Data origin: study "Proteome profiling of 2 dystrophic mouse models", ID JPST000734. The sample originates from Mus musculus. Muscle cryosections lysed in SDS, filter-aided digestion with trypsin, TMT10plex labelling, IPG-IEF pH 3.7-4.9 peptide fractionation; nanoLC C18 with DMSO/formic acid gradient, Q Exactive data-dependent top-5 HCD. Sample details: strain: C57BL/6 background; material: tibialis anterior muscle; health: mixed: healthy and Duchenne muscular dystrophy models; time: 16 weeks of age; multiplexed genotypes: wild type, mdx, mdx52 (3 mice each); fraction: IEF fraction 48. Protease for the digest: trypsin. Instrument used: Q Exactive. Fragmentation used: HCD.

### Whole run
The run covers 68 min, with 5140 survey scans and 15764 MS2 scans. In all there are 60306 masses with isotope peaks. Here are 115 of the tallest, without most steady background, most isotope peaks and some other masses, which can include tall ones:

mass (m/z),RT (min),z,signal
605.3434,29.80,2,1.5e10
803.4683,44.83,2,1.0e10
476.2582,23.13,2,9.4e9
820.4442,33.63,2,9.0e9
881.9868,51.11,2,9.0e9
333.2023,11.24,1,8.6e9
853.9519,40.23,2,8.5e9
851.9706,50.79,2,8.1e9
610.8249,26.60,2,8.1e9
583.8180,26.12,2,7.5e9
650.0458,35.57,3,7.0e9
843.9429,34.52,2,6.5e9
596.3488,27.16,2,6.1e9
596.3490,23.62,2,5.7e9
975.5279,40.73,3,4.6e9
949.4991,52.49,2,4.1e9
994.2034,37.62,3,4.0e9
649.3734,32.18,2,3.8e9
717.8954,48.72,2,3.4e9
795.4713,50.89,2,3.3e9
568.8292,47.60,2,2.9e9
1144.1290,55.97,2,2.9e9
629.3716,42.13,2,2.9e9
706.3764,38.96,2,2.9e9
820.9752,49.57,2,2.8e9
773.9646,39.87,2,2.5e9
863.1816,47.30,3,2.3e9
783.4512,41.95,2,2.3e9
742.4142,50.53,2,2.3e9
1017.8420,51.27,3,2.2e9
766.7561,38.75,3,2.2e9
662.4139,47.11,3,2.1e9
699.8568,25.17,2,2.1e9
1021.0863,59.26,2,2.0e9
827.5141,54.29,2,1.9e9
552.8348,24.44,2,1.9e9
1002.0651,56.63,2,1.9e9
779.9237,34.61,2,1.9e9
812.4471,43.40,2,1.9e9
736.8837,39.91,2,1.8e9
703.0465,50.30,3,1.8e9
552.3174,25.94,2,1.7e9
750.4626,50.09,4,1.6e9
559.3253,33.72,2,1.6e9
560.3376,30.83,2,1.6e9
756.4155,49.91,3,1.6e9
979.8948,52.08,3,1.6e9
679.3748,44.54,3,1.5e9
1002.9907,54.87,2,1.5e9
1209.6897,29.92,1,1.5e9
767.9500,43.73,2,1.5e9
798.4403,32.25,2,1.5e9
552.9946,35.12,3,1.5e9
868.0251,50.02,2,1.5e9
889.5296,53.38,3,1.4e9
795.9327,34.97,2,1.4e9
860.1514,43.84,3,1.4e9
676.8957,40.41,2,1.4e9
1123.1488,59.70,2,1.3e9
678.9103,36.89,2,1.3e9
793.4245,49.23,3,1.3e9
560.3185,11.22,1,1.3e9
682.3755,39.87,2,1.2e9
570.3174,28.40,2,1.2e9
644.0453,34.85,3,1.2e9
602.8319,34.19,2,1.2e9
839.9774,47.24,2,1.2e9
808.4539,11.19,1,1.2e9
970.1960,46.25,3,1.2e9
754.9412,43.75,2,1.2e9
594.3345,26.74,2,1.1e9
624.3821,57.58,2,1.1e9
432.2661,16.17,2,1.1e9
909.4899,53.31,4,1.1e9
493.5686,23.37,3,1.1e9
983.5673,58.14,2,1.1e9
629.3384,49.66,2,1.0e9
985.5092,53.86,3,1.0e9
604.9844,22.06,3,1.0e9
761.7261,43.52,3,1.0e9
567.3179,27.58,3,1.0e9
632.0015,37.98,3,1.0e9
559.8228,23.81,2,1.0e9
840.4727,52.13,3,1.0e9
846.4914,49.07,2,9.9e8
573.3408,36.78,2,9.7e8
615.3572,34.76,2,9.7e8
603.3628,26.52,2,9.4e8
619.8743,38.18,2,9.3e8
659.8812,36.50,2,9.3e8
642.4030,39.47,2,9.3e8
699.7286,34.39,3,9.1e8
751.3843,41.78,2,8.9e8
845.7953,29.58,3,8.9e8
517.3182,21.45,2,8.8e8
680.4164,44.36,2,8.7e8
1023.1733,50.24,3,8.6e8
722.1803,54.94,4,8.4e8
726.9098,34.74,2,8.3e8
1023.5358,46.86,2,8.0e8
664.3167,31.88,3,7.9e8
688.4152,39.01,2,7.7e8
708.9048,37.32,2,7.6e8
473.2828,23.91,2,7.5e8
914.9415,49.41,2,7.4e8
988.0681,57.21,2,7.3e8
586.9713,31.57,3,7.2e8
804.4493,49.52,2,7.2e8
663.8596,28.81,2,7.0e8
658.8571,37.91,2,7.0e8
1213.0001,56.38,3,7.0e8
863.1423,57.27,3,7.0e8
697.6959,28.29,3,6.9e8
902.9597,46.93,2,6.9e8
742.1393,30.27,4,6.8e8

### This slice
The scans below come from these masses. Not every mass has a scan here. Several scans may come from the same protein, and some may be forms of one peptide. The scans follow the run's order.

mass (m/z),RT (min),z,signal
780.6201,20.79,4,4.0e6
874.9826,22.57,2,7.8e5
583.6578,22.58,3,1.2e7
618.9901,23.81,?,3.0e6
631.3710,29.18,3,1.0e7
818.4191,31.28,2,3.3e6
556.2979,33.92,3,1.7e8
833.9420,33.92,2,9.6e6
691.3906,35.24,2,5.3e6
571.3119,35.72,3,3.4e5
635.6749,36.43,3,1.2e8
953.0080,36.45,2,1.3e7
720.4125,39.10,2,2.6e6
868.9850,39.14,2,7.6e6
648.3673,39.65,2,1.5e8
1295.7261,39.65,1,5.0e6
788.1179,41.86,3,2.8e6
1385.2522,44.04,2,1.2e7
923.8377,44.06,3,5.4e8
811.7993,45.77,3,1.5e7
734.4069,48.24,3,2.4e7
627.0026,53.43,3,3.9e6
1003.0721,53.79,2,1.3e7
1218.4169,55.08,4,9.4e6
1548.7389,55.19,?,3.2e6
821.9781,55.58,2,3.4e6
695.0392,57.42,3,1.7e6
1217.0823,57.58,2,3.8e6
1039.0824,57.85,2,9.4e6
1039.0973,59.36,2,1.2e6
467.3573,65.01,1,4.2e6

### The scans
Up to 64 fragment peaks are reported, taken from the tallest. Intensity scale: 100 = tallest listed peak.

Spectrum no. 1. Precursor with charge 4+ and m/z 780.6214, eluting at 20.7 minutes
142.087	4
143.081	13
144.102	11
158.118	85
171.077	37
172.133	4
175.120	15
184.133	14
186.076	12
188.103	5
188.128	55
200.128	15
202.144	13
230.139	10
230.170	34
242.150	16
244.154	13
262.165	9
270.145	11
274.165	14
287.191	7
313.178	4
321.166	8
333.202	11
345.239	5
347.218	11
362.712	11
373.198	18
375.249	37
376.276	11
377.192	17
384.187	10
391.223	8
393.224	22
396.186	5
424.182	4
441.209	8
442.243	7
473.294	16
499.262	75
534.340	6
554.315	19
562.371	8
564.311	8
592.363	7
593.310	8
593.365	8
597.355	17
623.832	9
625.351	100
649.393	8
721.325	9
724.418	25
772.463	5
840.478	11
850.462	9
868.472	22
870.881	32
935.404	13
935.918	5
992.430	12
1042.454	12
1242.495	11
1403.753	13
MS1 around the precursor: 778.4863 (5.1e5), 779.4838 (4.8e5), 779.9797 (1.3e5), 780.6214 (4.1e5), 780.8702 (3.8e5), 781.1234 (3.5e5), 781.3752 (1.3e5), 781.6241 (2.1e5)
Possible identities:
1. [TMT6plex]-GPP[Oxidation]GAVGSP[Oxidation]GVNGAP[Oxidation]GEAGRDGNP[Oxidation]GSDGPP[Oxidation]GR [35%]
Fragment matches:
175.120	y1 +R
442.243	y4 +PP[Oxidation]G
499.262	y5 +G
1042.454	y11
721.325	y15^2
870.881	y18^2 +P[Oxidation]GE
287.191	b1 +[TMT6plex]-G
554.315	b4 +PP[Oxidation]G
625.351	b5 +A
724.418	b6 +V
868.472	b8 +GS
850.462	b8-H2O
597.355	a5
840.478	a8
270.145	int. P[Oxidation]GV
384.187	int. P[Oxidation]GVN
441.209	int. P[Oxidation]GVNG
230.170	whole tag

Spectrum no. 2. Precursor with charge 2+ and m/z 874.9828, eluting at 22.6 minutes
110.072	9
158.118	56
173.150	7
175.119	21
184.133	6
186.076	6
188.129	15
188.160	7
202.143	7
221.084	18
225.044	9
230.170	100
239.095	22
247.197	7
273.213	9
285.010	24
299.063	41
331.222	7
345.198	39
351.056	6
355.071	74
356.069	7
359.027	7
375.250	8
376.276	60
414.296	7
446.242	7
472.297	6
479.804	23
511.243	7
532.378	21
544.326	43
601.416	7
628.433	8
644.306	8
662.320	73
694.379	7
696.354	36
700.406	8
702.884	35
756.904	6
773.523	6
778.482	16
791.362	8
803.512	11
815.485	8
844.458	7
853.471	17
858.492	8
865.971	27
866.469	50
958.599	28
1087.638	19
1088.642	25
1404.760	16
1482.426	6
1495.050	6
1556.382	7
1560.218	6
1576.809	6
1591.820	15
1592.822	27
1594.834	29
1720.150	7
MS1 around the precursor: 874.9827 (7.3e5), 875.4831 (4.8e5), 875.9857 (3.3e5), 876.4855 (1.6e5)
Possible identities:
1. [TMT6plex]-DTTDEGQQLRK[TMT6plex] [99%]
Fragment matches:
376.276	y1 +K[TMT6plex]
532.378	y2 +R
773.523	y4 +QL
958.599	y6 +GQ
479.804	y6^2
1087.638	y7 +E
544.326	y7^2
1404.760	y10 +TTD
702.884	y10^2
345.198	b1 +[TMT6plex]-D
446.242	b2 +T
662.320	b4 +TD
791.362	b5 +E
628.433	y3-NH3
694.379	y10-NH3^2
644.306	b4-H2O
865.971	parent-H2O^2
866.469	parent-NH3^2
230.170	whole tag
1088.642	y7 M+1

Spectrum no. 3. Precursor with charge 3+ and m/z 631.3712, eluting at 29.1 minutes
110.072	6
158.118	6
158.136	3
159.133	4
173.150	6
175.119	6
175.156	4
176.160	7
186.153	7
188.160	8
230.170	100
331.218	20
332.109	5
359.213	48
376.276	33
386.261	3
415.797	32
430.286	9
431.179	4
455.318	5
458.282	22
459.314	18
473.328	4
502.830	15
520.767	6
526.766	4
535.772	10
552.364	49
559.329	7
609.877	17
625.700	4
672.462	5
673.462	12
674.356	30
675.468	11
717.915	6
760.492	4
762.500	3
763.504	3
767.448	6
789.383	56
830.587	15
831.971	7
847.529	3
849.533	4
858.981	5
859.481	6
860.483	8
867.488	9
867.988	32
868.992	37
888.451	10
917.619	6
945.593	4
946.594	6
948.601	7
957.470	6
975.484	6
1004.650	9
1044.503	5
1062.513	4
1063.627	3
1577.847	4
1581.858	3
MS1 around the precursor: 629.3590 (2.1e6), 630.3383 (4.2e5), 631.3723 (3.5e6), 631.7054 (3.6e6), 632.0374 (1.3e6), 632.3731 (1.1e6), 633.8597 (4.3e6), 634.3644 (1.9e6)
Possible identities:
1. [TMT6plex]-EVTDDVSSPK[TMT6plex]K[TMT6plex] [99%]
Fragment matches:
376.276	y1 +K[TMT6plex]
830.587	y3 +PK[TMT6plex]
415.797	y3^2
917.619	y4 +S
459.314	y4^2
1004.650	y5 +S
502.830	y5^2
552.364	y6^2 +V
609.877	y7^2 +D
717.915	y9^2 +TD
767.448	y10^2 +V
359.213	b1 +[TMT6plex]-E
458.282	b2 +V
559.329	b3 +T
674.356	b4 +D
789.383	b5 +D
888.451	b6 +V
975.484	b7 +S
1062.513	b8 +S
957.470	b7-H2O
1044.503	b8-H2O
331.218	a1
430.286	a2
625.700	parent-NH3^3
332.109	int. TDD
431.179	int. VTDD
455.318	int. PK[TMT6plex]
230.170	whole tag

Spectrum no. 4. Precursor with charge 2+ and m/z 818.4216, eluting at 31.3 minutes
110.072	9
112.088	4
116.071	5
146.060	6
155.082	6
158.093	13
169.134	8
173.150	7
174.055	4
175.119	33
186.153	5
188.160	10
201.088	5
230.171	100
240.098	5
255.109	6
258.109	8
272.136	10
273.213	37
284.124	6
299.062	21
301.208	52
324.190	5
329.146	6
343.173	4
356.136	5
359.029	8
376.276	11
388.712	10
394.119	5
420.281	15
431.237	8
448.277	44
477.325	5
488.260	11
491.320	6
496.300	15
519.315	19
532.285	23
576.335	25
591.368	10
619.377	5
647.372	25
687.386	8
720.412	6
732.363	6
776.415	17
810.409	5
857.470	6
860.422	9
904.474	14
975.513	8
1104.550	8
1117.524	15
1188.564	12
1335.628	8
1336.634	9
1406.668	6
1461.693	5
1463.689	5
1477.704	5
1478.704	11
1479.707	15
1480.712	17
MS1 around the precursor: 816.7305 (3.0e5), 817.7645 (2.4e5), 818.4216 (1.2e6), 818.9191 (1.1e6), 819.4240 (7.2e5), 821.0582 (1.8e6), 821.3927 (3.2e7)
Possible identities:
1. [TMT6plex]-AFAGAEQAETAANR [99%]
Fragment matches:
175.119	y1 +R
431.237	y4 +AAN
532.285	y5 +T
732.363	y7 +AE
860.422	y8 +Q
1117.524	y11 +GAE
1188.564	y12 +A
1335.628	y13 +F
301.208	b1 +[TMT6plex]-A
448.277	b2 +F
519.315	b3 +A
576.335	b4 +G
647.372	b5 +A
776.415	b6 +E
904.474	b7 +Q
975.513	b8 +A
1104.550	b9 +E
158.093	y1-NH3
272.136	y2-NH3
343.173	y3-NH3
273.213	a1
420.281	a2
491.320	a3
619.377	a5
201.088	int. AE
240.098	int. EQ-H2O
258.109	int. EQ
329.146	int. AEQ
112.088	Imm-R-NH3
230.171	whole tag
1336.634	y13 M+1

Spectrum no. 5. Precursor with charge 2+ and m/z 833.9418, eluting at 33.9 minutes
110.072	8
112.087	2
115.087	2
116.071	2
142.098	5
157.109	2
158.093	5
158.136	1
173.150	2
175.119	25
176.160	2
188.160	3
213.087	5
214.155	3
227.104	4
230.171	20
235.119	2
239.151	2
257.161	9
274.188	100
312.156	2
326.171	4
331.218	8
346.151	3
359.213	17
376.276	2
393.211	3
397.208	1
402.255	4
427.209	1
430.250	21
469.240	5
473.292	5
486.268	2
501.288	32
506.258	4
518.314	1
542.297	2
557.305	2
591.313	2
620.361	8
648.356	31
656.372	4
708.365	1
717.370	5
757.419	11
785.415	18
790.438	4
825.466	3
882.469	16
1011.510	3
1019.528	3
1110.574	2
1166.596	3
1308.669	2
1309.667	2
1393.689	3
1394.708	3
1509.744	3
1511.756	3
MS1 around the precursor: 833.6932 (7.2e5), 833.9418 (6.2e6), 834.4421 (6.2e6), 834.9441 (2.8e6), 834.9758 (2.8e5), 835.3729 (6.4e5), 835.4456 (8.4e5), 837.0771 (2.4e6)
Possible identities:
1. [TMT6plex]-EAAFHPEVAPDVR [99%]
Fragment matches:
175.119	y1 +R
274.188	y2 +V
486.268	y4 +PD
557.305	y5 +A
656.372	y6 +V
393.211	y7^2 +E
1019.528	y9 +HP
1166.596	y10 +F
1308.669	y12 +AA
359.213	b1 +[TMT6plex]-E
430.250	b2 +A
501.288	b3 +A
648.356	b4 +F
785.415	b5 +H
882.469	b6 +P
1011.510	b7 +E
506.258	b7^2
1110.574	b8 +V
591.313	b9^2 +A
1393.689	b11 +PD
157.109	y1-H2O
158.093	y1-NH3
257.161	y2-NH3
469.240	y4-NH3
331.218	a1
402.255	a2
473.292	a3
620.361	a4
757.419	a5
213.087	int. PD
227.104	int. PE
235.119	int. HP
312.156	int. PDV
326.171	int. PEV
397.208	int. PEVA
427.209	int. AAFH
110.072	Imm-H
112.087	Imm-R-NH3
230.171	whole tag
1309.667	y12 M+1

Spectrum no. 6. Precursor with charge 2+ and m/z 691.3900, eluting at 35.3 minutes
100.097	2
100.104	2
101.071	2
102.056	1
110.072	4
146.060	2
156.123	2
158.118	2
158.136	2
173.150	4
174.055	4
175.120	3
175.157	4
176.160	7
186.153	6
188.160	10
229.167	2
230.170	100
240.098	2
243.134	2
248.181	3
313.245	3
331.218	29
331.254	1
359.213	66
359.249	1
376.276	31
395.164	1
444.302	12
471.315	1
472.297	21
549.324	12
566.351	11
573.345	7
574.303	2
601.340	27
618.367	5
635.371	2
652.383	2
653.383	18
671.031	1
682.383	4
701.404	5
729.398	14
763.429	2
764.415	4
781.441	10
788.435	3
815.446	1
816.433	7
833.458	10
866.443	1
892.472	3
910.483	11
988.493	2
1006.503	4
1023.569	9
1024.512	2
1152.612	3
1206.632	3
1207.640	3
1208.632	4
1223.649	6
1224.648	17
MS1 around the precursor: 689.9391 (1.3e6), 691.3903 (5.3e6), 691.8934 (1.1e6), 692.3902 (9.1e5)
Possible identities:
1. [TMT6plex]-EIEQSW[Trp->Kynurenin]K[TMT6plex] [90%]
Fragment matches:
376.276	y1 +K[TMT6plex]
566.351	y2 +W[Trp->Kynurenin]
653.383	y3 +S
781.441	y4 +Q
910.483	y5 +E
1023.569	y6 +I
359.213	b1 +[TMT6plex]-E
472.297	b2 +I
601.340	b3 +E
729.398	b4 +Q
816.433	b5 +S
1006.503	b6 +W[Trp->Kynurenin]
359.249	y1-NH3
549.324	y2-NH3
635.371	y3-H2O
763.429	y4-H2O
764.415	y4-NH3
892.472	y5-H2O
988.493	b6-H2O
331.218	a1
444.302	a2
573.345	a3
701.404	a4
788.435	a5
682.383	parent-H2O^2
243.134	int. IE
101.071	Imm-Q
102.056	Imm-E
230.170	whole tag

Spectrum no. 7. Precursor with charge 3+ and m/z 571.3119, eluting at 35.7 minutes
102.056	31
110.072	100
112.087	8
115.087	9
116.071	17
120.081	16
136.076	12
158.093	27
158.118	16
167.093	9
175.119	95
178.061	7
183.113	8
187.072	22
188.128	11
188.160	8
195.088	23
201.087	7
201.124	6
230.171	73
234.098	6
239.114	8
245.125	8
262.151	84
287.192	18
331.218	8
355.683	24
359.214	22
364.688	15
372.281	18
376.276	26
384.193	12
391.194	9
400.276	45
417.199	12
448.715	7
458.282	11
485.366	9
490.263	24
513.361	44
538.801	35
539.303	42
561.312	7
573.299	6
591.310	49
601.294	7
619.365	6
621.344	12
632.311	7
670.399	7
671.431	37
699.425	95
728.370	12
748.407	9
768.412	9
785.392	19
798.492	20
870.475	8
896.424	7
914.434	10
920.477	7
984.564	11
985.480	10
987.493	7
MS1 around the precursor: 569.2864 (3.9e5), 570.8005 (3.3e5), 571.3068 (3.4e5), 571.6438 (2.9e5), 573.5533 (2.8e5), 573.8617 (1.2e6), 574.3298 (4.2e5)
Possible identities:
1. [TMT6plex]-GLLGEVEGHTVESR [99%]
Fragment matches:
175.119	y1 +R
262.151	y2 +S
391.194	y3 +E
490.263	y4 +V
591.310	y5 +T
728.370	y6 +H
364.688	y6^2
785.392	y7 +G
914.434	y8 +E
287.192	b1 +[TMT6plex]-G
400.276	b2 +L
513.361	b3 +L
699.425	b5 +GE
798.492	b6 +V
984.564	b8 +EG
561.312	b9^2 +H
158.093	y1-NH3
245.125	y2-NH3
573.299	y5-H2O
355.683	y6-H2O^2
384.193	y7-H2O^2
896.424	y8-H2O
448.715	y8-H2O^2
372.281	a2
485.366	a3
671.431	a5
167.093	int. GH-CO
183.113	int. TV-H2O
187.072	int. GE
195.088	int. GH
201.124	int. TV
239.114	int. HT
417.199	int. TVES
102.056	Imm-E
110.072	Imm-H
112.087	Imm-R-NH3
230.171	whole tag

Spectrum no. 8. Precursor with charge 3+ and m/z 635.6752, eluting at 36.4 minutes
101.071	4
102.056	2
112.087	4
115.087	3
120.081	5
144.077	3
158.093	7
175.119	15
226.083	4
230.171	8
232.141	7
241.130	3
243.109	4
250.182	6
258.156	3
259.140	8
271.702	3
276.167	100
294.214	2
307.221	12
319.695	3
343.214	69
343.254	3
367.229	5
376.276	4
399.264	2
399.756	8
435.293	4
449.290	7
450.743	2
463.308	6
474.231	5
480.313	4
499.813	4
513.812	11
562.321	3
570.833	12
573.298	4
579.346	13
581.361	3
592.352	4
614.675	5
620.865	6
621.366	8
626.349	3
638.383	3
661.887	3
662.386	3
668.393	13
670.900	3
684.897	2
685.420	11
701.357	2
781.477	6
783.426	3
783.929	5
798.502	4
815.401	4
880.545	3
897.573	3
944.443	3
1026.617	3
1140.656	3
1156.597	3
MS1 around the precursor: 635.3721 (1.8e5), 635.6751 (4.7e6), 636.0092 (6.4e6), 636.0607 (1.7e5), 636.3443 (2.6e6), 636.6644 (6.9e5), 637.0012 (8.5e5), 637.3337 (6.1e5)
Possible identities:
1. [TMT6plex]-IRADIVENQVM[Oxidation]DTR [99%]
Fragment matches:
175.119	y1 +R
276.167	y2 +T
343.254	b1 +[TMT6plex]-I
250.182	b2^2 +R
685.420	b4 +AD
343.214	b4^2
798.502	b5 +I
399.756	b5^2
897.573	b6 +V
449.290	b6^2
1026.617	b7 +E
513.812	b7^2
1140.656	b8 +N
570.833	b8^2
158.093	y1-NH3
258.156	y2-H2O
259.140	y2-NH3
474.231	y4-CH4SO
573.298	y5-CH4SO
701.357	y6-CH4SO
815.401	y7-CH4SO
944.443	y8-CH4SO
1156.597	y10-CH4SO
668.393	b4-NH3
781.477	b5-NH3
880.545	b6-NH3
562.321	b8-NH3^2
626.349	b9-NH3^2
243.109	int. NQ
101.071	Imm-Q
102.056	Imm-E
112.087	Imm-R-NH3
230.171	whole tag

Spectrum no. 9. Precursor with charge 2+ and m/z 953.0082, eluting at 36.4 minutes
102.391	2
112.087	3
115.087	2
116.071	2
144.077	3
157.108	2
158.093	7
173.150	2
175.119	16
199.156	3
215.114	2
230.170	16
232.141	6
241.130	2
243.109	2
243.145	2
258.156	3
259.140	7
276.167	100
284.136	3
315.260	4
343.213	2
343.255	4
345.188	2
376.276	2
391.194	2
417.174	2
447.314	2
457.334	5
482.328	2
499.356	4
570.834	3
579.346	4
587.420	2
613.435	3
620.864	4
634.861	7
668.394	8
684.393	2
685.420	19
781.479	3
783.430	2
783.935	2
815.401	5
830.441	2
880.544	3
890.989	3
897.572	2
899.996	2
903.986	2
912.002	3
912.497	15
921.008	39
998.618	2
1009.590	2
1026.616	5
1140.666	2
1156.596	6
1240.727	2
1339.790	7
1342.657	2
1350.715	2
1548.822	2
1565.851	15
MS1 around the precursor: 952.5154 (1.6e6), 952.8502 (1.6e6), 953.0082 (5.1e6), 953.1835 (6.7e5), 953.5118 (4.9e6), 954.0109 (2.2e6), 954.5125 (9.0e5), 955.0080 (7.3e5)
The same neutral mass as scan 8, in a different charge state and at about the same time. The peaks in common include scan 8's b1, b4, b6, b7, b8, b8^2, y1 and y2.
Possible identities:
1. [TMT6plex]-IRADIVENQVM[Oxidation]DTR [99%]
Fragment matches:
175.119	y1 +R
276.167	y2 +T
391.194	y3 +D
343.255	b1 +[TMT6plex]-I
499.356	b2 +R
685.420	b4 +AD
897.572	b6 +IV
1026.616	b7 +E
1140.666	b8 +N
570.834	b8^2
634.861	b9^2 +Q
684.393	b10^2 +V
157.108	y1-H2O
158.093	y1-NH3
258.156	y2-H2O
259.140	y2-NH3
815.401	y7-CH4SO
1156.596	y10-CH4SO
1342.657	y12-CH4SO
482.328	b2-NH3
668.394	b4-NH3
781.479	b5-NH3
880.544	b6-NH3
1009.590	b7-NH3
1565.851	b12-CH4SO
315.260	a1
998.618	a7
921.008	parent-CH4SO^2
215.114	int. NQ-CO
243.109	int. NQ
112.087	Imm-R-NH3
230.170	whole tag

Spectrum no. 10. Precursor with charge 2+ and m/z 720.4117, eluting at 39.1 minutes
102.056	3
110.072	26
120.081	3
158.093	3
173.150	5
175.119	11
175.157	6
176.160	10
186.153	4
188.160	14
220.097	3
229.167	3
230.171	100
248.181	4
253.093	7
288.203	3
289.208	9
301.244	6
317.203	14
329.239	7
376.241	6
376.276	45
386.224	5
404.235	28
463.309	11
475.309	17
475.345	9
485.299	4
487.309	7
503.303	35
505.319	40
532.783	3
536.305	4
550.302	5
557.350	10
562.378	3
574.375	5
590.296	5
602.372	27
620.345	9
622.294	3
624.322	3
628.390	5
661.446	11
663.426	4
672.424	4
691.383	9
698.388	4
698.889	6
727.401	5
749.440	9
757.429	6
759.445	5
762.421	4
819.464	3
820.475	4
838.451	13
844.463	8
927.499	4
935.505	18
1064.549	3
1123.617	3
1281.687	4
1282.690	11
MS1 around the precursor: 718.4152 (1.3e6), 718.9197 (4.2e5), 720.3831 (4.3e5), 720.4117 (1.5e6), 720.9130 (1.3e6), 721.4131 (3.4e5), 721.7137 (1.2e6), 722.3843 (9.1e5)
Possible identities:
1. [TMT6plex]-SSVVFADEK[TMT6plex] [99%]
Fragment matches:
376.276	y1 +K[TMT6plex]
505.319	y2 +E
620.345	y3 +D
691.383	y4 +A
838.451	y5 +F
1123.617	y8 +SVV
317.203	b1 +[TMT6plex]-S
404.235	b2 +S
503.303	b3 +V
602.372	b4 +V
749.440	b5 +F
820.475	b6 +A
935.505	b7 +D
1064.549	b8 +E
487.309	y2-H2O
386.224	b2-H2O
289.208	a1
376.241	a2
475.309	a3
574.375	a4
102.056	Imm-E
120.081	Imm-F
230.171	whole tag

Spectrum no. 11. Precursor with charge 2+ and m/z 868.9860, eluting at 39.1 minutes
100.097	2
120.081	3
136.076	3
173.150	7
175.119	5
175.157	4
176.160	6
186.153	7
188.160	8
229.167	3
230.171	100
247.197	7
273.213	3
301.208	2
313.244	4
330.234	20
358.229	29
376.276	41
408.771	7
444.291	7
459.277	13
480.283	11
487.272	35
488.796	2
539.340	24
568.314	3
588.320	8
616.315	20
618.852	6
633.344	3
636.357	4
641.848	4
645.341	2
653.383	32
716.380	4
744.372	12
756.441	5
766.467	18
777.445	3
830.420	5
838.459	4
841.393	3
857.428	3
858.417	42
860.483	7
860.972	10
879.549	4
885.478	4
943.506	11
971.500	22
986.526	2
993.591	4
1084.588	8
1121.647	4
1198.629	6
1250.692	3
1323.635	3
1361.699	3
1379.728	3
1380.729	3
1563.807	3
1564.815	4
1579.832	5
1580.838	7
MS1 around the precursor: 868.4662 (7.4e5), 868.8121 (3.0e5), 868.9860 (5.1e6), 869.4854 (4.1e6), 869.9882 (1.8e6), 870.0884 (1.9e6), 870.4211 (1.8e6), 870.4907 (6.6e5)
Possible identities:
1. [TMT6plex]-QQ[Deamidated]EQNIINYK[TMT6plex] [99%]
Fragment matches:
376.276	y1 +K[TMT6plex]
539.340	y2 +Y
653.383	y3 +N
766.467	y4 +I
879.549	y5 +I
993.591	y6 +N
1121.647	y7 +Q
1250.692	y8 +E
1379.728	y9 +Q[Deamidated]
358.229	b1 +[TMT6plex]-Q
487.272	b2 +Q[Deamidated]
616.315	b3 +E
744.372	b4 +Q
858.417	b5 +N
971.500	b6 +I
1084.588	b7 +I
1198.629	b8 +N
1361.699	b9 +Y
636.357	y3-NH3
841.393	b5-NH3
330.234	a1
459.277	a2
588.320	a3
716.380	a4
830.420	a5
943.506	a6
136.076	Imm-Y
230.171	whole tag
1380.729	y9 M+1

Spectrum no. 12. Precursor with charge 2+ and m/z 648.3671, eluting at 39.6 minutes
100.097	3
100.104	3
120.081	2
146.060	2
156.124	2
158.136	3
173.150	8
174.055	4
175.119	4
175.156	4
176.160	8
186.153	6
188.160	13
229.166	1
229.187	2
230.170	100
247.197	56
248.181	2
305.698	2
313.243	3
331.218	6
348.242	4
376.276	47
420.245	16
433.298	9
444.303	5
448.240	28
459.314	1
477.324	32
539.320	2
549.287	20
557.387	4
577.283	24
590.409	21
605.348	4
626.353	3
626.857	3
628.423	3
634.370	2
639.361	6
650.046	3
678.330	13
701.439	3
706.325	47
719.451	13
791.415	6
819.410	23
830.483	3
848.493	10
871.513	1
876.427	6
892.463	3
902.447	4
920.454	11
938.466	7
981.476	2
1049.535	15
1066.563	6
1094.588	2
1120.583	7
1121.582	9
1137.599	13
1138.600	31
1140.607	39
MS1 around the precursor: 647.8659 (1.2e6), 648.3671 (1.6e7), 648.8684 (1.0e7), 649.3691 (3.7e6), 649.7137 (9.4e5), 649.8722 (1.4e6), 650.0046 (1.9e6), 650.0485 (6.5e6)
Possible identities:
1. [TMT6plex]-AM[Oxidation]EQ[Deamidated]LTK[TMT6plex] [99%]
Fragment matches:
376.276	y1 +K[TMT6plex]
477.324	y2 +T
590.409	y3 +L
719.451	y4 +Q[Deamidated]
848.493	y5 +E
448.240	b2 +[TMT6plex]-AM[Oxidation]
577.283	b3 +E
706.325	b4 +Q[Deamidated]
819.410	b5 +L
920.454	b6 +T
459.314	y2-H2O
701.439	y4-H2O
830.483	y5-H2O
902.447	b6-H2O
420.245	a2
549.287	a3
678.330	a4
791.415	a5
892.463	a6
639.361	parent-H2O^2
230.170	whole tag

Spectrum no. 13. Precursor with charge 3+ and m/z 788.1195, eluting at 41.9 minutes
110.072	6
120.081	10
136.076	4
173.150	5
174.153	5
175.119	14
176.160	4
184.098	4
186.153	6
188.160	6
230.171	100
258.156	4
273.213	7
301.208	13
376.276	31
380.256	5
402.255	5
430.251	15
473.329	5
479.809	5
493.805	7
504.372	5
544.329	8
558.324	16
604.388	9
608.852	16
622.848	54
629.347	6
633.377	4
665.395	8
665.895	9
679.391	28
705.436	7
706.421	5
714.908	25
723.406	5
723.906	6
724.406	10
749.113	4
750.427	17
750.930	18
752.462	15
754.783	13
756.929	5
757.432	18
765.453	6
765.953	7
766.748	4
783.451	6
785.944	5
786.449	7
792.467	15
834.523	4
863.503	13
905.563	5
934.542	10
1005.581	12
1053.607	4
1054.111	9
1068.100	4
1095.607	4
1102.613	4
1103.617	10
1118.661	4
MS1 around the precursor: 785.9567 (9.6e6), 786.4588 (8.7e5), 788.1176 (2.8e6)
Possible identities:
1. [TMT6plex]-AEQAK[TMT6plex]EEIAAASTK[Succinyl]K[TMT6plex] [90%]
Fragment matches:
376.276	y1 +K[TMT6plex]
604.388	y2 +K[Succinyl]
705.436	y3 +T
792.467	y4 +S
863.503	y5 +A
934.542	y6 +A
1005.581	y7 +A
1118.661	y8 +I
301.208	b1 +[TMT6plex]-A
430.251	b2 +E
629.347	b4 +QA
493.805	b5^2 +K[TMT6plex]
558.324	b6^2 +E
622.848	b7^2 +E
679.391	b8^2 +I
714.908	b9^2 +A
750.427	b10^2 +A
785.944	b11^2 +A
273.213	a1
402.255	a2
230.171	whole tag
750.930	b10^2 M+1
786.449	b11^2 M+1

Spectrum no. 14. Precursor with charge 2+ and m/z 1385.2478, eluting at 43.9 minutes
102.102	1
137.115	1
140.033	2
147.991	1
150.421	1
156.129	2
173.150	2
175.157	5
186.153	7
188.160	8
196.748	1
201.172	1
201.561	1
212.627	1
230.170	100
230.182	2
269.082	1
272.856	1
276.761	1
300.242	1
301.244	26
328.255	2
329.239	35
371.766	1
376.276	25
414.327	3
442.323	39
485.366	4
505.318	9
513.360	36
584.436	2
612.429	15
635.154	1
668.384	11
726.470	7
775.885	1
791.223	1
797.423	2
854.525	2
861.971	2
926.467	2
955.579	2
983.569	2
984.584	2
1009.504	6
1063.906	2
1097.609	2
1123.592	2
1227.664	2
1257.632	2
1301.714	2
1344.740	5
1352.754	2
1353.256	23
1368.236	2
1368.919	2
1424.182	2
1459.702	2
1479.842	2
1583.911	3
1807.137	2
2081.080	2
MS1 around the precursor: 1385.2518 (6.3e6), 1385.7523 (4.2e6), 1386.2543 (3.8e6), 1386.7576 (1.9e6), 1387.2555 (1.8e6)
Possible identities:
1. [TMT6plex]-VLAVNQENEK[TMT6plex]LM[Oxidation]EEYEK[TMT6plex] [99%]
Fragment matches:
376.276	y1 +K[TMT6plex]
505.318	y2 +E
668.384	y3 +Y
797.423	y4 +E
926.467	y5 +E
329.239	b1 +[TMT6plex]-V
442.323	b2 +L
513.360	b3 +A
612.429	b4 +V
726.470	b5 +N
854.525	b6 +Q
983.569	b7 +E
1097.609	b8 +N
1583.911	b10 +EK[TMT6plex]
1009.504	y6-CH4SO
1479.842	y8-CH4SO
301.244	a1
414.327	a2
485.366	a3
584.436	a4
955.579	a7
1353.256	parent-CH4SO^2
230.170	whole tag

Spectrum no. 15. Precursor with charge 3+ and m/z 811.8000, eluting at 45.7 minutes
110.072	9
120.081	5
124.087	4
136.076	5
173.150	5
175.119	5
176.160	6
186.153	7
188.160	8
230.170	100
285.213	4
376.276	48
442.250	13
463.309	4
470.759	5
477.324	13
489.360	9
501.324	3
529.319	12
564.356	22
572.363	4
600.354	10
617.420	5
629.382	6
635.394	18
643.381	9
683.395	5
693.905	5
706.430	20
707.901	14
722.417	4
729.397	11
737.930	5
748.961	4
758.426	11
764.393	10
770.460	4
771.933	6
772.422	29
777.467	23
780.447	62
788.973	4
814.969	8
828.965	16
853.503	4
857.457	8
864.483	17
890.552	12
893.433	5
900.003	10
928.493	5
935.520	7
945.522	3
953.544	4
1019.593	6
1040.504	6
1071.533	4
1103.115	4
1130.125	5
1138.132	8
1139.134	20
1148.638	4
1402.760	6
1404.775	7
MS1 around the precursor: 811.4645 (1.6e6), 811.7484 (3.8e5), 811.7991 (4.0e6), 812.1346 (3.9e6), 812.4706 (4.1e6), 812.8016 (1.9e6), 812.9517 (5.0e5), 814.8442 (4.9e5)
Possible identities:
1. [TMT6plex]-AK[Succinyl]AEQAK[TMT6plex]EEIAAASTK[TMT6plex] [90%]
Fragment matches:
376.276	y1 +K[TMT6plex]
477.324	y2 +T
564.356	y3 +S
635.394	y4 +A
706.430	y5 +A
777.467	y6 +A
890.552	y7 +I
1019.593	y8 +E
1148.638	y9 +E
788.973	y11^2 +AK[TMT6plex]
529.319	b2 +[TMT6plex]-AK[Succinyl]
600.354	b3 +A
729.397	b4 +E
857.457	b5 +Q
928.493	b6 +A
643.381	b7^2 +K[TMT6plex]
707.901	b8^2 +E
772.422	b9^2 +E
828.965	b10^2 +I
864.483	b11^2 +A
900.003	b12^2 +A
935.520	b13^2 +A
501.324	a2
572.363	a3
230.170	whole tag

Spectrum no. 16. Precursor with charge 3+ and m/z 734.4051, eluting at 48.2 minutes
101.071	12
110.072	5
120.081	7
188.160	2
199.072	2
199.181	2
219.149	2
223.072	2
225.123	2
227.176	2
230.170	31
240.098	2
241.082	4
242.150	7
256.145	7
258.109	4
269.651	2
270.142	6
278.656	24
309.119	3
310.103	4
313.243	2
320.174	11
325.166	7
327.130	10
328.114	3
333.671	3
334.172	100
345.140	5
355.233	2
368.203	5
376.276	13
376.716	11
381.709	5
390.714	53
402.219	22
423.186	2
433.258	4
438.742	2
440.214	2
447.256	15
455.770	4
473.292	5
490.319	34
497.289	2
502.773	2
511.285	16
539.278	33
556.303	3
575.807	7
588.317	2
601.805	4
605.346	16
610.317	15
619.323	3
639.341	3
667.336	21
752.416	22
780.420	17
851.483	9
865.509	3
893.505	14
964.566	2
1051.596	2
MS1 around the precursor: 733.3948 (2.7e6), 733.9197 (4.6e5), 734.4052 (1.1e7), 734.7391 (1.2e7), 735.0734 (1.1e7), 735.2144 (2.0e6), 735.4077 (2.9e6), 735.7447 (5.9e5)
Possible identities:
1. [TMT6plex]-GDHQLLQESLVFDNK[TMT6plex] [99%]
Fragment matches:
376.276	y1 +K[TMT6plex]
490.319	y2 +N
605.346	y3 +D
752.416	y4 +F
851.483	y5 +V
964.566	y6 +L
1051.596	y7 +S
402.219	b2 +[TMT6plex]-GD
539.278	b3 +H
270.142	b3^2
667.336	b4 +Q
334.172	b4^2
780.420	b5 +L
390.714	b5^2
893.505	b6 +L
447.256	b6^2
511.285	b7^2 +Q
575.807	b8^2 +E
619.323	b9^2 +S
473.292	y2-NH3
588.317	y3-NH3
325.166	b4-H2O^2
381.709	b5-H2O^2
438.742	b6-NH3^2
502.773	b7-NH3^2
610.317	b9-H2O^2
639.341	a4
865.509	a6
199.181	int. LL-CO
227.176	int. LL
240.098	int. QE-H2O
242.150	int. QL
258.109	int. QE
327.130	int. QES-H2O
345.140	int. QES
355.233	int. QLL
101.071	Imm-Q
110.072	Imm-H
120.081	Imm-F
230.170	whole tag

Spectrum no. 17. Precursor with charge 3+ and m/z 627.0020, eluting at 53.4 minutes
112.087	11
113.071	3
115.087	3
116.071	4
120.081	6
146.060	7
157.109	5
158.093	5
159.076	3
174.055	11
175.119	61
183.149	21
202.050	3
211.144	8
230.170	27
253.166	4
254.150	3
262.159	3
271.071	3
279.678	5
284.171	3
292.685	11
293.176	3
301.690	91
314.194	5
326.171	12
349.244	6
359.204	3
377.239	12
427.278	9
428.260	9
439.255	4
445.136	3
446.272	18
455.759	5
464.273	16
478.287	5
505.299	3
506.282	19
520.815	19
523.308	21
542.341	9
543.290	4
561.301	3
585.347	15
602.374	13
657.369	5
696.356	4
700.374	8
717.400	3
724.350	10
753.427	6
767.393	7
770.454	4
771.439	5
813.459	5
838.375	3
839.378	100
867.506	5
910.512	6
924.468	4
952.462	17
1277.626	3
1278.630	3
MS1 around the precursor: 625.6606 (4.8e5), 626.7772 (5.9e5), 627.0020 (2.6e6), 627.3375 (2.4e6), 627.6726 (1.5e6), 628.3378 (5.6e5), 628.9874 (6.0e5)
Possible identities:
1. [TMT6plex]-FEW[Dioxidation]DLPLDGTLRR [90%]
Fragment matches:
175.119	y1 +R
602.374	y5
301.690	y5^2
717.400	y6 +D
359.204	y6^2
464.273	y8^2 +PL
520.815	y9^2 +L
377.239	b1 +[TMT6plex]-F
506.282	b2 +E
724.350	b3 +W[Dioxidation]
839.378	b4 +D
952.462	b5 +L
1277.626	b8 +PLD
157.109	y1-H2O
158.093	y1-NH3
314.194	y2-NH3
427.278	y3-NH3
585.347	y5-NH3
292.685	y5-H2O^2
293.176	y5-NH3^2
700.374	y6-NH3
813.459	y7-NH3
910.512	y8-NH3
455.759	y8-NH3^2
349.244	a1
478.287	a2
696.356	a3
924.468	a5
159.076	int. GT
183.149	int. LP-CO
211.144	int. LP
326.171	int. DLP
428.260	int. GTLR
439.255	int. DLPL
112.087	Imm-R-NH3
120.081	Imm-F
230.170	whole tag
1278.630	b8 M+1

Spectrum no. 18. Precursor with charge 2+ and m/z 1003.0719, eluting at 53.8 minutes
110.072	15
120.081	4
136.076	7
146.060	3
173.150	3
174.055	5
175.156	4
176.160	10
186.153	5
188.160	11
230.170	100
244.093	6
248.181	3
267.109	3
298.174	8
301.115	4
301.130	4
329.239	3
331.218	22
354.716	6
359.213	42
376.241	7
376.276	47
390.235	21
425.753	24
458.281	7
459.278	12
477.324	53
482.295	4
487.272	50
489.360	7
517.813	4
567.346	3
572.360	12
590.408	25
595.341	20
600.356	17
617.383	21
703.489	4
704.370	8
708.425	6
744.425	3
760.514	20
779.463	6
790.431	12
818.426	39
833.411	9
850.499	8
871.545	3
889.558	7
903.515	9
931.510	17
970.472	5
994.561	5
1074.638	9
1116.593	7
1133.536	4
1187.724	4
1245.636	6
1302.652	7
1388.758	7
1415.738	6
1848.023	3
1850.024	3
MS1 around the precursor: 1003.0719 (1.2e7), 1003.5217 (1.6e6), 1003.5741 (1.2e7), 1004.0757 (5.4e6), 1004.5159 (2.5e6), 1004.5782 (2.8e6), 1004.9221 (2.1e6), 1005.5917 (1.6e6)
Possible identities:
1. [TMT6plex]-EQLW[Dioxidation]LANEGLITK[TMT6plex] [90%]
Fragment matches:
376.276	y1 +K[TMT6plex]
477.324	y2 +T
590.408	y3 +I
703.489	y4 +L
760.514	y5 +G
889.558	y6 +E
1074.638	y8 +AN
1187.724	y9 +L
359.213	b1 +[TMT6plex]-E
487.272	b2 +Q
600.356	b3 +L
818.426	b4 +W[Dioxidation]
931.510	b5 +L
1116.593	b7 +AN
1245.636	b8 +E
1302.652	b9 +G
1415.738	b10 +L
871.545	y6-H2O
1388.758	y10-NH3
331.218	a1
459.278	a2
572.360	a3
790.431	a4
903.515	a5
994.561	parent-NH3^2
244.093	int. NE
301.115	int. NEG
230.170	whole tag

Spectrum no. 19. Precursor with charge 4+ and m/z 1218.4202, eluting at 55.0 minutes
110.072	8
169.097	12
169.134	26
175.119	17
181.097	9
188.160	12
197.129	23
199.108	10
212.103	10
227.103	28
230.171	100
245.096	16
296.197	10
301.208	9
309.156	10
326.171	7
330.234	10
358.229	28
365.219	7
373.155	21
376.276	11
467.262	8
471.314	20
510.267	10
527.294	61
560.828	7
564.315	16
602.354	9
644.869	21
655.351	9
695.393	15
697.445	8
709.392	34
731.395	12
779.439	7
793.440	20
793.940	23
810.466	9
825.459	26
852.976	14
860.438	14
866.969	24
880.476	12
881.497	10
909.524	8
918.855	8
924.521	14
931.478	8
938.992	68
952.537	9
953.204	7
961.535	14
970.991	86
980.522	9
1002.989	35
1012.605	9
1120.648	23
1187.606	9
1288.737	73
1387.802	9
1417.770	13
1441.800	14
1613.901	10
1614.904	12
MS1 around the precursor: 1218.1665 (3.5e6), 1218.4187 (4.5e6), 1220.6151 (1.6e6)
Possible identities:
1. [TMT6plex]-QLMEEAK[TMT6plex]EPAFPELK[TMT6plex]PNLEPM[Oxidation]QPEVPAPVVGLQPPASR with an M+3 precursor [80%]
2. [TMT6plex]-QLMEEAK[TMT6plex]EPAFPELK[TMT6plex]PNLEP[Oxidation]MQPEVPAPVVGLQPPASR with an M+3 precursor [15%]
Positional isomers that this scan does not fully resolve.
Fragment matches (top candidate):
175.119	y1 +R
527.294	y5
655.351	y6 +Q
825.459	y8 +GL
924.521	y9 +V
1120.648	y11 +PV
560.828	y11^2
1387.802	y14 +VPA
1613.901	y16 +PE
358.229	b1 +[TMT6plex]-Q
471.314	b2 +L
602.354	b3 +M
731.395	b4 +E
860.438	b5 +E
931.478	b6 +A
1288.737	b7 +K[TMT6plex]
644.869	b7^2
1417.770	b8 +E
709.392	b8^2
793.440	b10^2 +PA
866.969	b11^2 +F
810.466	b15^3
1441.800	b19^2
961.535	b19^3
510.267	y5-NH3
330.234	a1
169.097	int. PA
169.134	int. VP-CO
197.129	int. VP
199.108	int. EP-CO
212.103	int. PN
227.103	int. EP
245.096	int. PM[Oxidation]
296.197	int. PVV
326.171	int. PEV
365.219	int. VPAP
373.155	int. PM[Oxidation]Q
697.445	int. PELK[TMT6plex]
230.171	whole tag
793.940	b10^2 M+1
1614.904	y16 M+1

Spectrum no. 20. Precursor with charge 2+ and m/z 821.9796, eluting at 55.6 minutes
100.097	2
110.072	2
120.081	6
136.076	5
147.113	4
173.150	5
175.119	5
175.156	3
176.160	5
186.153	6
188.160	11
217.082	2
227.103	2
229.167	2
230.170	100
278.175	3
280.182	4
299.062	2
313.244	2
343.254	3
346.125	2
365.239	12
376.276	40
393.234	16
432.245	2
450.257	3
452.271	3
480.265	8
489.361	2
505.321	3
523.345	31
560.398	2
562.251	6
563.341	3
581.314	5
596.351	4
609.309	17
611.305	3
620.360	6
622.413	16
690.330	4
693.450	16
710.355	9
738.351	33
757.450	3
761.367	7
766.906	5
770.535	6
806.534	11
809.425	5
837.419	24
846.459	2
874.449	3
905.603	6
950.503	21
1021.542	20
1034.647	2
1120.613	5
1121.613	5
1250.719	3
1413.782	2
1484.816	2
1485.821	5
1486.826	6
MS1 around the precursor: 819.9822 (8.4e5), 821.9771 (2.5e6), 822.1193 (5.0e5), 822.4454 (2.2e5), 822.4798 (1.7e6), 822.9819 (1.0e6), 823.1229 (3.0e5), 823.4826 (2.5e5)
Possible identities:
1. [TMT6plex]-YSEEVLAVFK[TMT6plex] [99%]
Fragment matches:
376.276	y1 +K[TMT6plex]
523.345	y2 +F
622.413	y3 +V
693.450	y4 +A
806.534	y5 +L
905.603	y6 +V
1034.647	y7 +E
1250.719	y9 +SE
393.234	b1 +[TMT6plex]-Y
480.265	b2 +S
609.309	b3 +E
738.351	b4 +E
837.419	b5 +V
950.503	b6 +L
1021.542	b7 +A
1120.613	b8 +V
365.239	a1
452.271	a2
581.314	a3
710.355	a4
809.425	a5
217.082	int. SE
346.125	int. SEE
120.081	Imm-F
136.076	Imm-Y
230.170	whole tag
1121.613	b8 M+1

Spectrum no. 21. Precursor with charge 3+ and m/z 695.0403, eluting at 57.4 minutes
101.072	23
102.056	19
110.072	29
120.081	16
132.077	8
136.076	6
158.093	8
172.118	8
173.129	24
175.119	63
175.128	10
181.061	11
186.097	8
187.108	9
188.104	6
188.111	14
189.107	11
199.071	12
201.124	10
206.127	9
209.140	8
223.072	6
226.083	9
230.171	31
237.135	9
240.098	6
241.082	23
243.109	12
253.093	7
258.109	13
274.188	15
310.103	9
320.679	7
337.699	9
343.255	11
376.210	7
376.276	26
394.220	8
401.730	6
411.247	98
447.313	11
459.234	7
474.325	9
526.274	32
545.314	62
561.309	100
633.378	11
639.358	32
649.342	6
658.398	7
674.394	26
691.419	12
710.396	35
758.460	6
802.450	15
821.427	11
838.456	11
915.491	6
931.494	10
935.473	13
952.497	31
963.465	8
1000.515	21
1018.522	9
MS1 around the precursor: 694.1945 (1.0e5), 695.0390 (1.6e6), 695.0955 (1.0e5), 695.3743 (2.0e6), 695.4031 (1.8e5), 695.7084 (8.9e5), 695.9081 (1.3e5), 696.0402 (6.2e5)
Possible identities: no reliable match

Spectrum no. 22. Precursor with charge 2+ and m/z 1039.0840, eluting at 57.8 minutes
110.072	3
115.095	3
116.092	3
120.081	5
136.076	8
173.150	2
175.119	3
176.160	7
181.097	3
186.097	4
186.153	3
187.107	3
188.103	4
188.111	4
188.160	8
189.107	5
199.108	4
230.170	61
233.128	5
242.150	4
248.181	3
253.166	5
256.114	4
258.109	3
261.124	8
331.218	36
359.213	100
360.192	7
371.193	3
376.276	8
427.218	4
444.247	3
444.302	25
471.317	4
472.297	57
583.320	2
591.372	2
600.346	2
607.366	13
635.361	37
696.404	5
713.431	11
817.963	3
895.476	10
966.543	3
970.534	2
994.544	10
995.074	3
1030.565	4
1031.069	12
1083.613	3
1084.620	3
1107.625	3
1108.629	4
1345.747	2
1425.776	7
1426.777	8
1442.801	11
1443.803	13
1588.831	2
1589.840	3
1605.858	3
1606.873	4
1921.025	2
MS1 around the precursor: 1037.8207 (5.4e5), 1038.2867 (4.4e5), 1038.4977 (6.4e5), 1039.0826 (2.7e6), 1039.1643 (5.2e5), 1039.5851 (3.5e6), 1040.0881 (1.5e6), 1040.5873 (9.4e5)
Possible identities:
1. [TMT6plex]-EIYPYVIQELRPTLN [99%]
Fragment matches:
444.247	y4
600.346	y5 +R
713.431	y6 +L
970.534	y8 +QE
1083.613	y9 +I
1345.747	y11 +YV
1442.801	y12 +P
1605.858	y13 +Y
359.213	b1 +[TMT6plex]-E
472.297	b2 +I
635.361	b3 +Y
895.476	b5 +PY
994.544	b6 +V
1107.625	b7 +I
427.218	y4-NH3
583.320	y5-NH3
696.404	y6-NH3
1425.776	y12-NH3
1588.831	y13-NH3
331.218	a1
444.302	a2
607.366	a3
1030.565	parent-NH3^2
181.097	int. PT-H2O
199.108	int. PT
233.128	int. YP-CO
242.150	int. IQ
258.109	int. QE
261.124	int. YP
360.192	int. PYV
371.193	int. IQE
136.076	Imm-Y
230.170	whole tag
1084.620	y9 M+1
1426.777	y12-NH3 M+1
1443.803	y12 M+1
1589.840	y13-NH3 M+1
1606.873	y13 M+1

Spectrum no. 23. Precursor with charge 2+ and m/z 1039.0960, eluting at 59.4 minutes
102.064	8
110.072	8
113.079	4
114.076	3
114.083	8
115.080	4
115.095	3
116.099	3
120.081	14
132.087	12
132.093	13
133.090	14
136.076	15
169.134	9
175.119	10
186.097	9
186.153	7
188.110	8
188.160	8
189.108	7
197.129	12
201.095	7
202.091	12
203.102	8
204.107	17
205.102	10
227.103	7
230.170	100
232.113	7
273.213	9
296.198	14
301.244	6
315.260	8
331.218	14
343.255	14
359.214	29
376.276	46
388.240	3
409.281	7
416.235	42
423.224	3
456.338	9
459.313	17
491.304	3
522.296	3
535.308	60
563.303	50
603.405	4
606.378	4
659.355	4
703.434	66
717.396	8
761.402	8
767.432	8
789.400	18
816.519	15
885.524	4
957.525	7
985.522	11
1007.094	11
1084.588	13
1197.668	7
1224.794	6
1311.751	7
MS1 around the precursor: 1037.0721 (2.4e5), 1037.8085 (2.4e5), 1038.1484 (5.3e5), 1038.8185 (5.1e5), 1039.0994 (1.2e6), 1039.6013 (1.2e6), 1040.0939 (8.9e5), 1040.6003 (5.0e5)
Possible identities:
1. [TMT6plex]-EGFPEPVVILPFM[Oxidation]K[TMT6plex] [99%]
Fragment matches:
376.276	y1 +K[TMT6plex]
767.432	y4 +PFM[Oxidation]
359.214	b1 +[TMT6plex]-E
416.235	b2 +G
563.303	b3 +F
789.400	b5 +PE
985.522	b7 +PV
1084.588	b8 +V
1197.668	b9 +I
459.313	y2-CH4SO
606.378	y3-CH4SO
703.434	y4-CH4SO
816.519	y5-CH4SO
1224.794	y9-CH4SO
331.218	a1
388.240	a2
535.308	a3
761.402	a5
957.525	a7
1007.094	parent-CH4SO^2
296.198	int. PVV
409.281	int. PVVI
423.224	int. PEPV
522.296	int. PEPVV
120.081	Imm-F
230.170	whole tag

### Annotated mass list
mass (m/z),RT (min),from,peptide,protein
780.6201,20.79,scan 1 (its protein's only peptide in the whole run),[TMT6plex]-GPP[Oxidation]GAVGSP[Oxidation]GVNGAP[Oxidation]GEAGRDGNP[Oxidation]GSDGPP[Oxidation]GR (only a guess),"Col1a2, if the peptide is right (rests on one peptide)"
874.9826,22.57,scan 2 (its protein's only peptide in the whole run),[TMT6plex]-DTTDEGQQLRK[TMT6plex],Eif2b5 (rests on one peptide)
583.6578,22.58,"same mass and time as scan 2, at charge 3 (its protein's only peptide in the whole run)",[TMT6plex]-DTTDEGQQLRK[TMT6plex],Eif2b5 (rests on one peptide)
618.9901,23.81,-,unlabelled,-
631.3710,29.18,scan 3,[TMT6plex]-EVTDDVSSPK[TMT6plex]K[TMT6plex],Trdn
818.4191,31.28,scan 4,[TMT6plex]-AFAGAEQAETAANR,Actn3 (or a close relative)
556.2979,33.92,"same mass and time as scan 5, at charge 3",[TMT6plex]-EAAFHPEVAPDVR,Tln1
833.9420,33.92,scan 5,[TMT6plex]-EAAFHPEVAPDVR,Tln1
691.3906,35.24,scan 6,[TMT6plex]-EIEQSW[Trp->Kynurenin]K[TMT6plex],Alpk3
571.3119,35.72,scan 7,[TMT6plex]-GLLGEVEGHTVESR,Alpk3
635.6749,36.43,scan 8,[TMT6plex]-IRADIVENQVM[Oxidation]DTR,Gstm1
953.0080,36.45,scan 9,[TMT6plex]-IRADIVENQVM[Oxidation]DTR,Gstm1
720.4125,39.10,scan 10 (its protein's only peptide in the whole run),[TMT6plex]-SSVVFADEK[TMT6plex],Dock2 (rests on one peptide)
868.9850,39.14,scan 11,[TMT6plex]-QQ[Deamidated]EQNIINYK[TMT6plex],Actn3
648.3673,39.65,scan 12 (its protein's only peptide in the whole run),[TMT6plex]-AM[Oxidation]EQ[Deamidated]LTK[TMT6plex],Plcb3 (rests on one peptide)
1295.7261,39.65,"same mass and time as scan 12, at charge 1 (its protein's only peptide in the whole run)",[TMT6plex]-AM[Oxidation]EQ[Deamidated]LTK[TMT6plex],Plcb3 (rests on one peptide)
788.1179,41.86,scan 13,[TMT6plex]-AEQAK[TMT6plex]EEIAAASTK[Succinyl]K[TMT6plex],Trdn
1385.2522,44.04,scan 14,[TMT6plex]-VLAVNQENEK[TMT6plex]LM[Oxidation]EEYEK[TMT6plex],Actn3
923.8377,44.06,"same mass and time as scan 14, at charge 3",[TMT6plex]-VLAVNQENEK[TMT6plex]LM[Oxidation]EEYEK[TMT6plex],Actn3
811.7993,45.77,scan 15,[TMT6plex]-AK[Succinyl]AEQAK[TMT6plex]EEIAAASTK[TMT6plex],Trdn
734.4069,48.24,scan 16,[TMT6plex]-GDHQLLQESLVFDNK[TMT6plex],Actn3
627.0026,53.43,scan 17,[TMT6plex]-FEW[Dioxidation]DLPLDGTLRR,Esyt1
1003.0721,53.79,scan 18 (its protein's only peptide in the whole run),[TMT6plex]-EQLW[Dioxidation]LANEGLITK[TMT6plex],Iqgap1 (rests on one peptide)
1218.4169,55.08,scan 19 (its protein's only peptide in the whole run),[TMT6plex]-QLMEEAK[TMT6plex]EPAFPELK[TMT6plex]PNLEPM[Oxidation]QPEVPAPVVGLQPPASR with an M+3 precursor (site uncertain),Prr33 (rests on one peptide)
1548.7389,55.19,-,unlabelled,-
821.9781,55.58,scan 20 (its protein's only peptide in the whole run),[TMT6plex]-YSEEVLAVFK[TMT6plex],Thoc1 (rests on one peptide)
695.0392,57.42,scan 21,unlabelled,-
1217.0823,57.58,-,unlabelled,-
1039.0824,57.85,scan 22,[TMT6plex]-EIYPYVIQELRPTLN,Cox5a
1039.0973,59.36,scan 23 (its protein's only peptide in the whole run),[TMT6plex]-EGFPEPVVILPFM[Oxidation]K[TMT6plex],Axl (rests on one peptide)
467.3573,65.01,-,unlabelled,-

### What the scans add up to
- Scans 3, 13 and 15: 3 peptides of Triadin (Trdn, E9Q9K5). These scans cover residues 418-434 and 635-645 of its 693 residues.
- Scans 4, 11, 14 and 16: 4 peptides of Alpha-actinin-3 (Actn3, O88990). These scans cover residues 261-274, 278-294, 686-695 and 703-717 of its 900 residues. 1 of the peptides could also come from a close relative.
- Scans 6 and 7: 2 peptides of Alpha-protein kinase 3 (Alpk3, Q924C5). These scans cover residues 195-201 and 1097-1110 of its 1680 residues.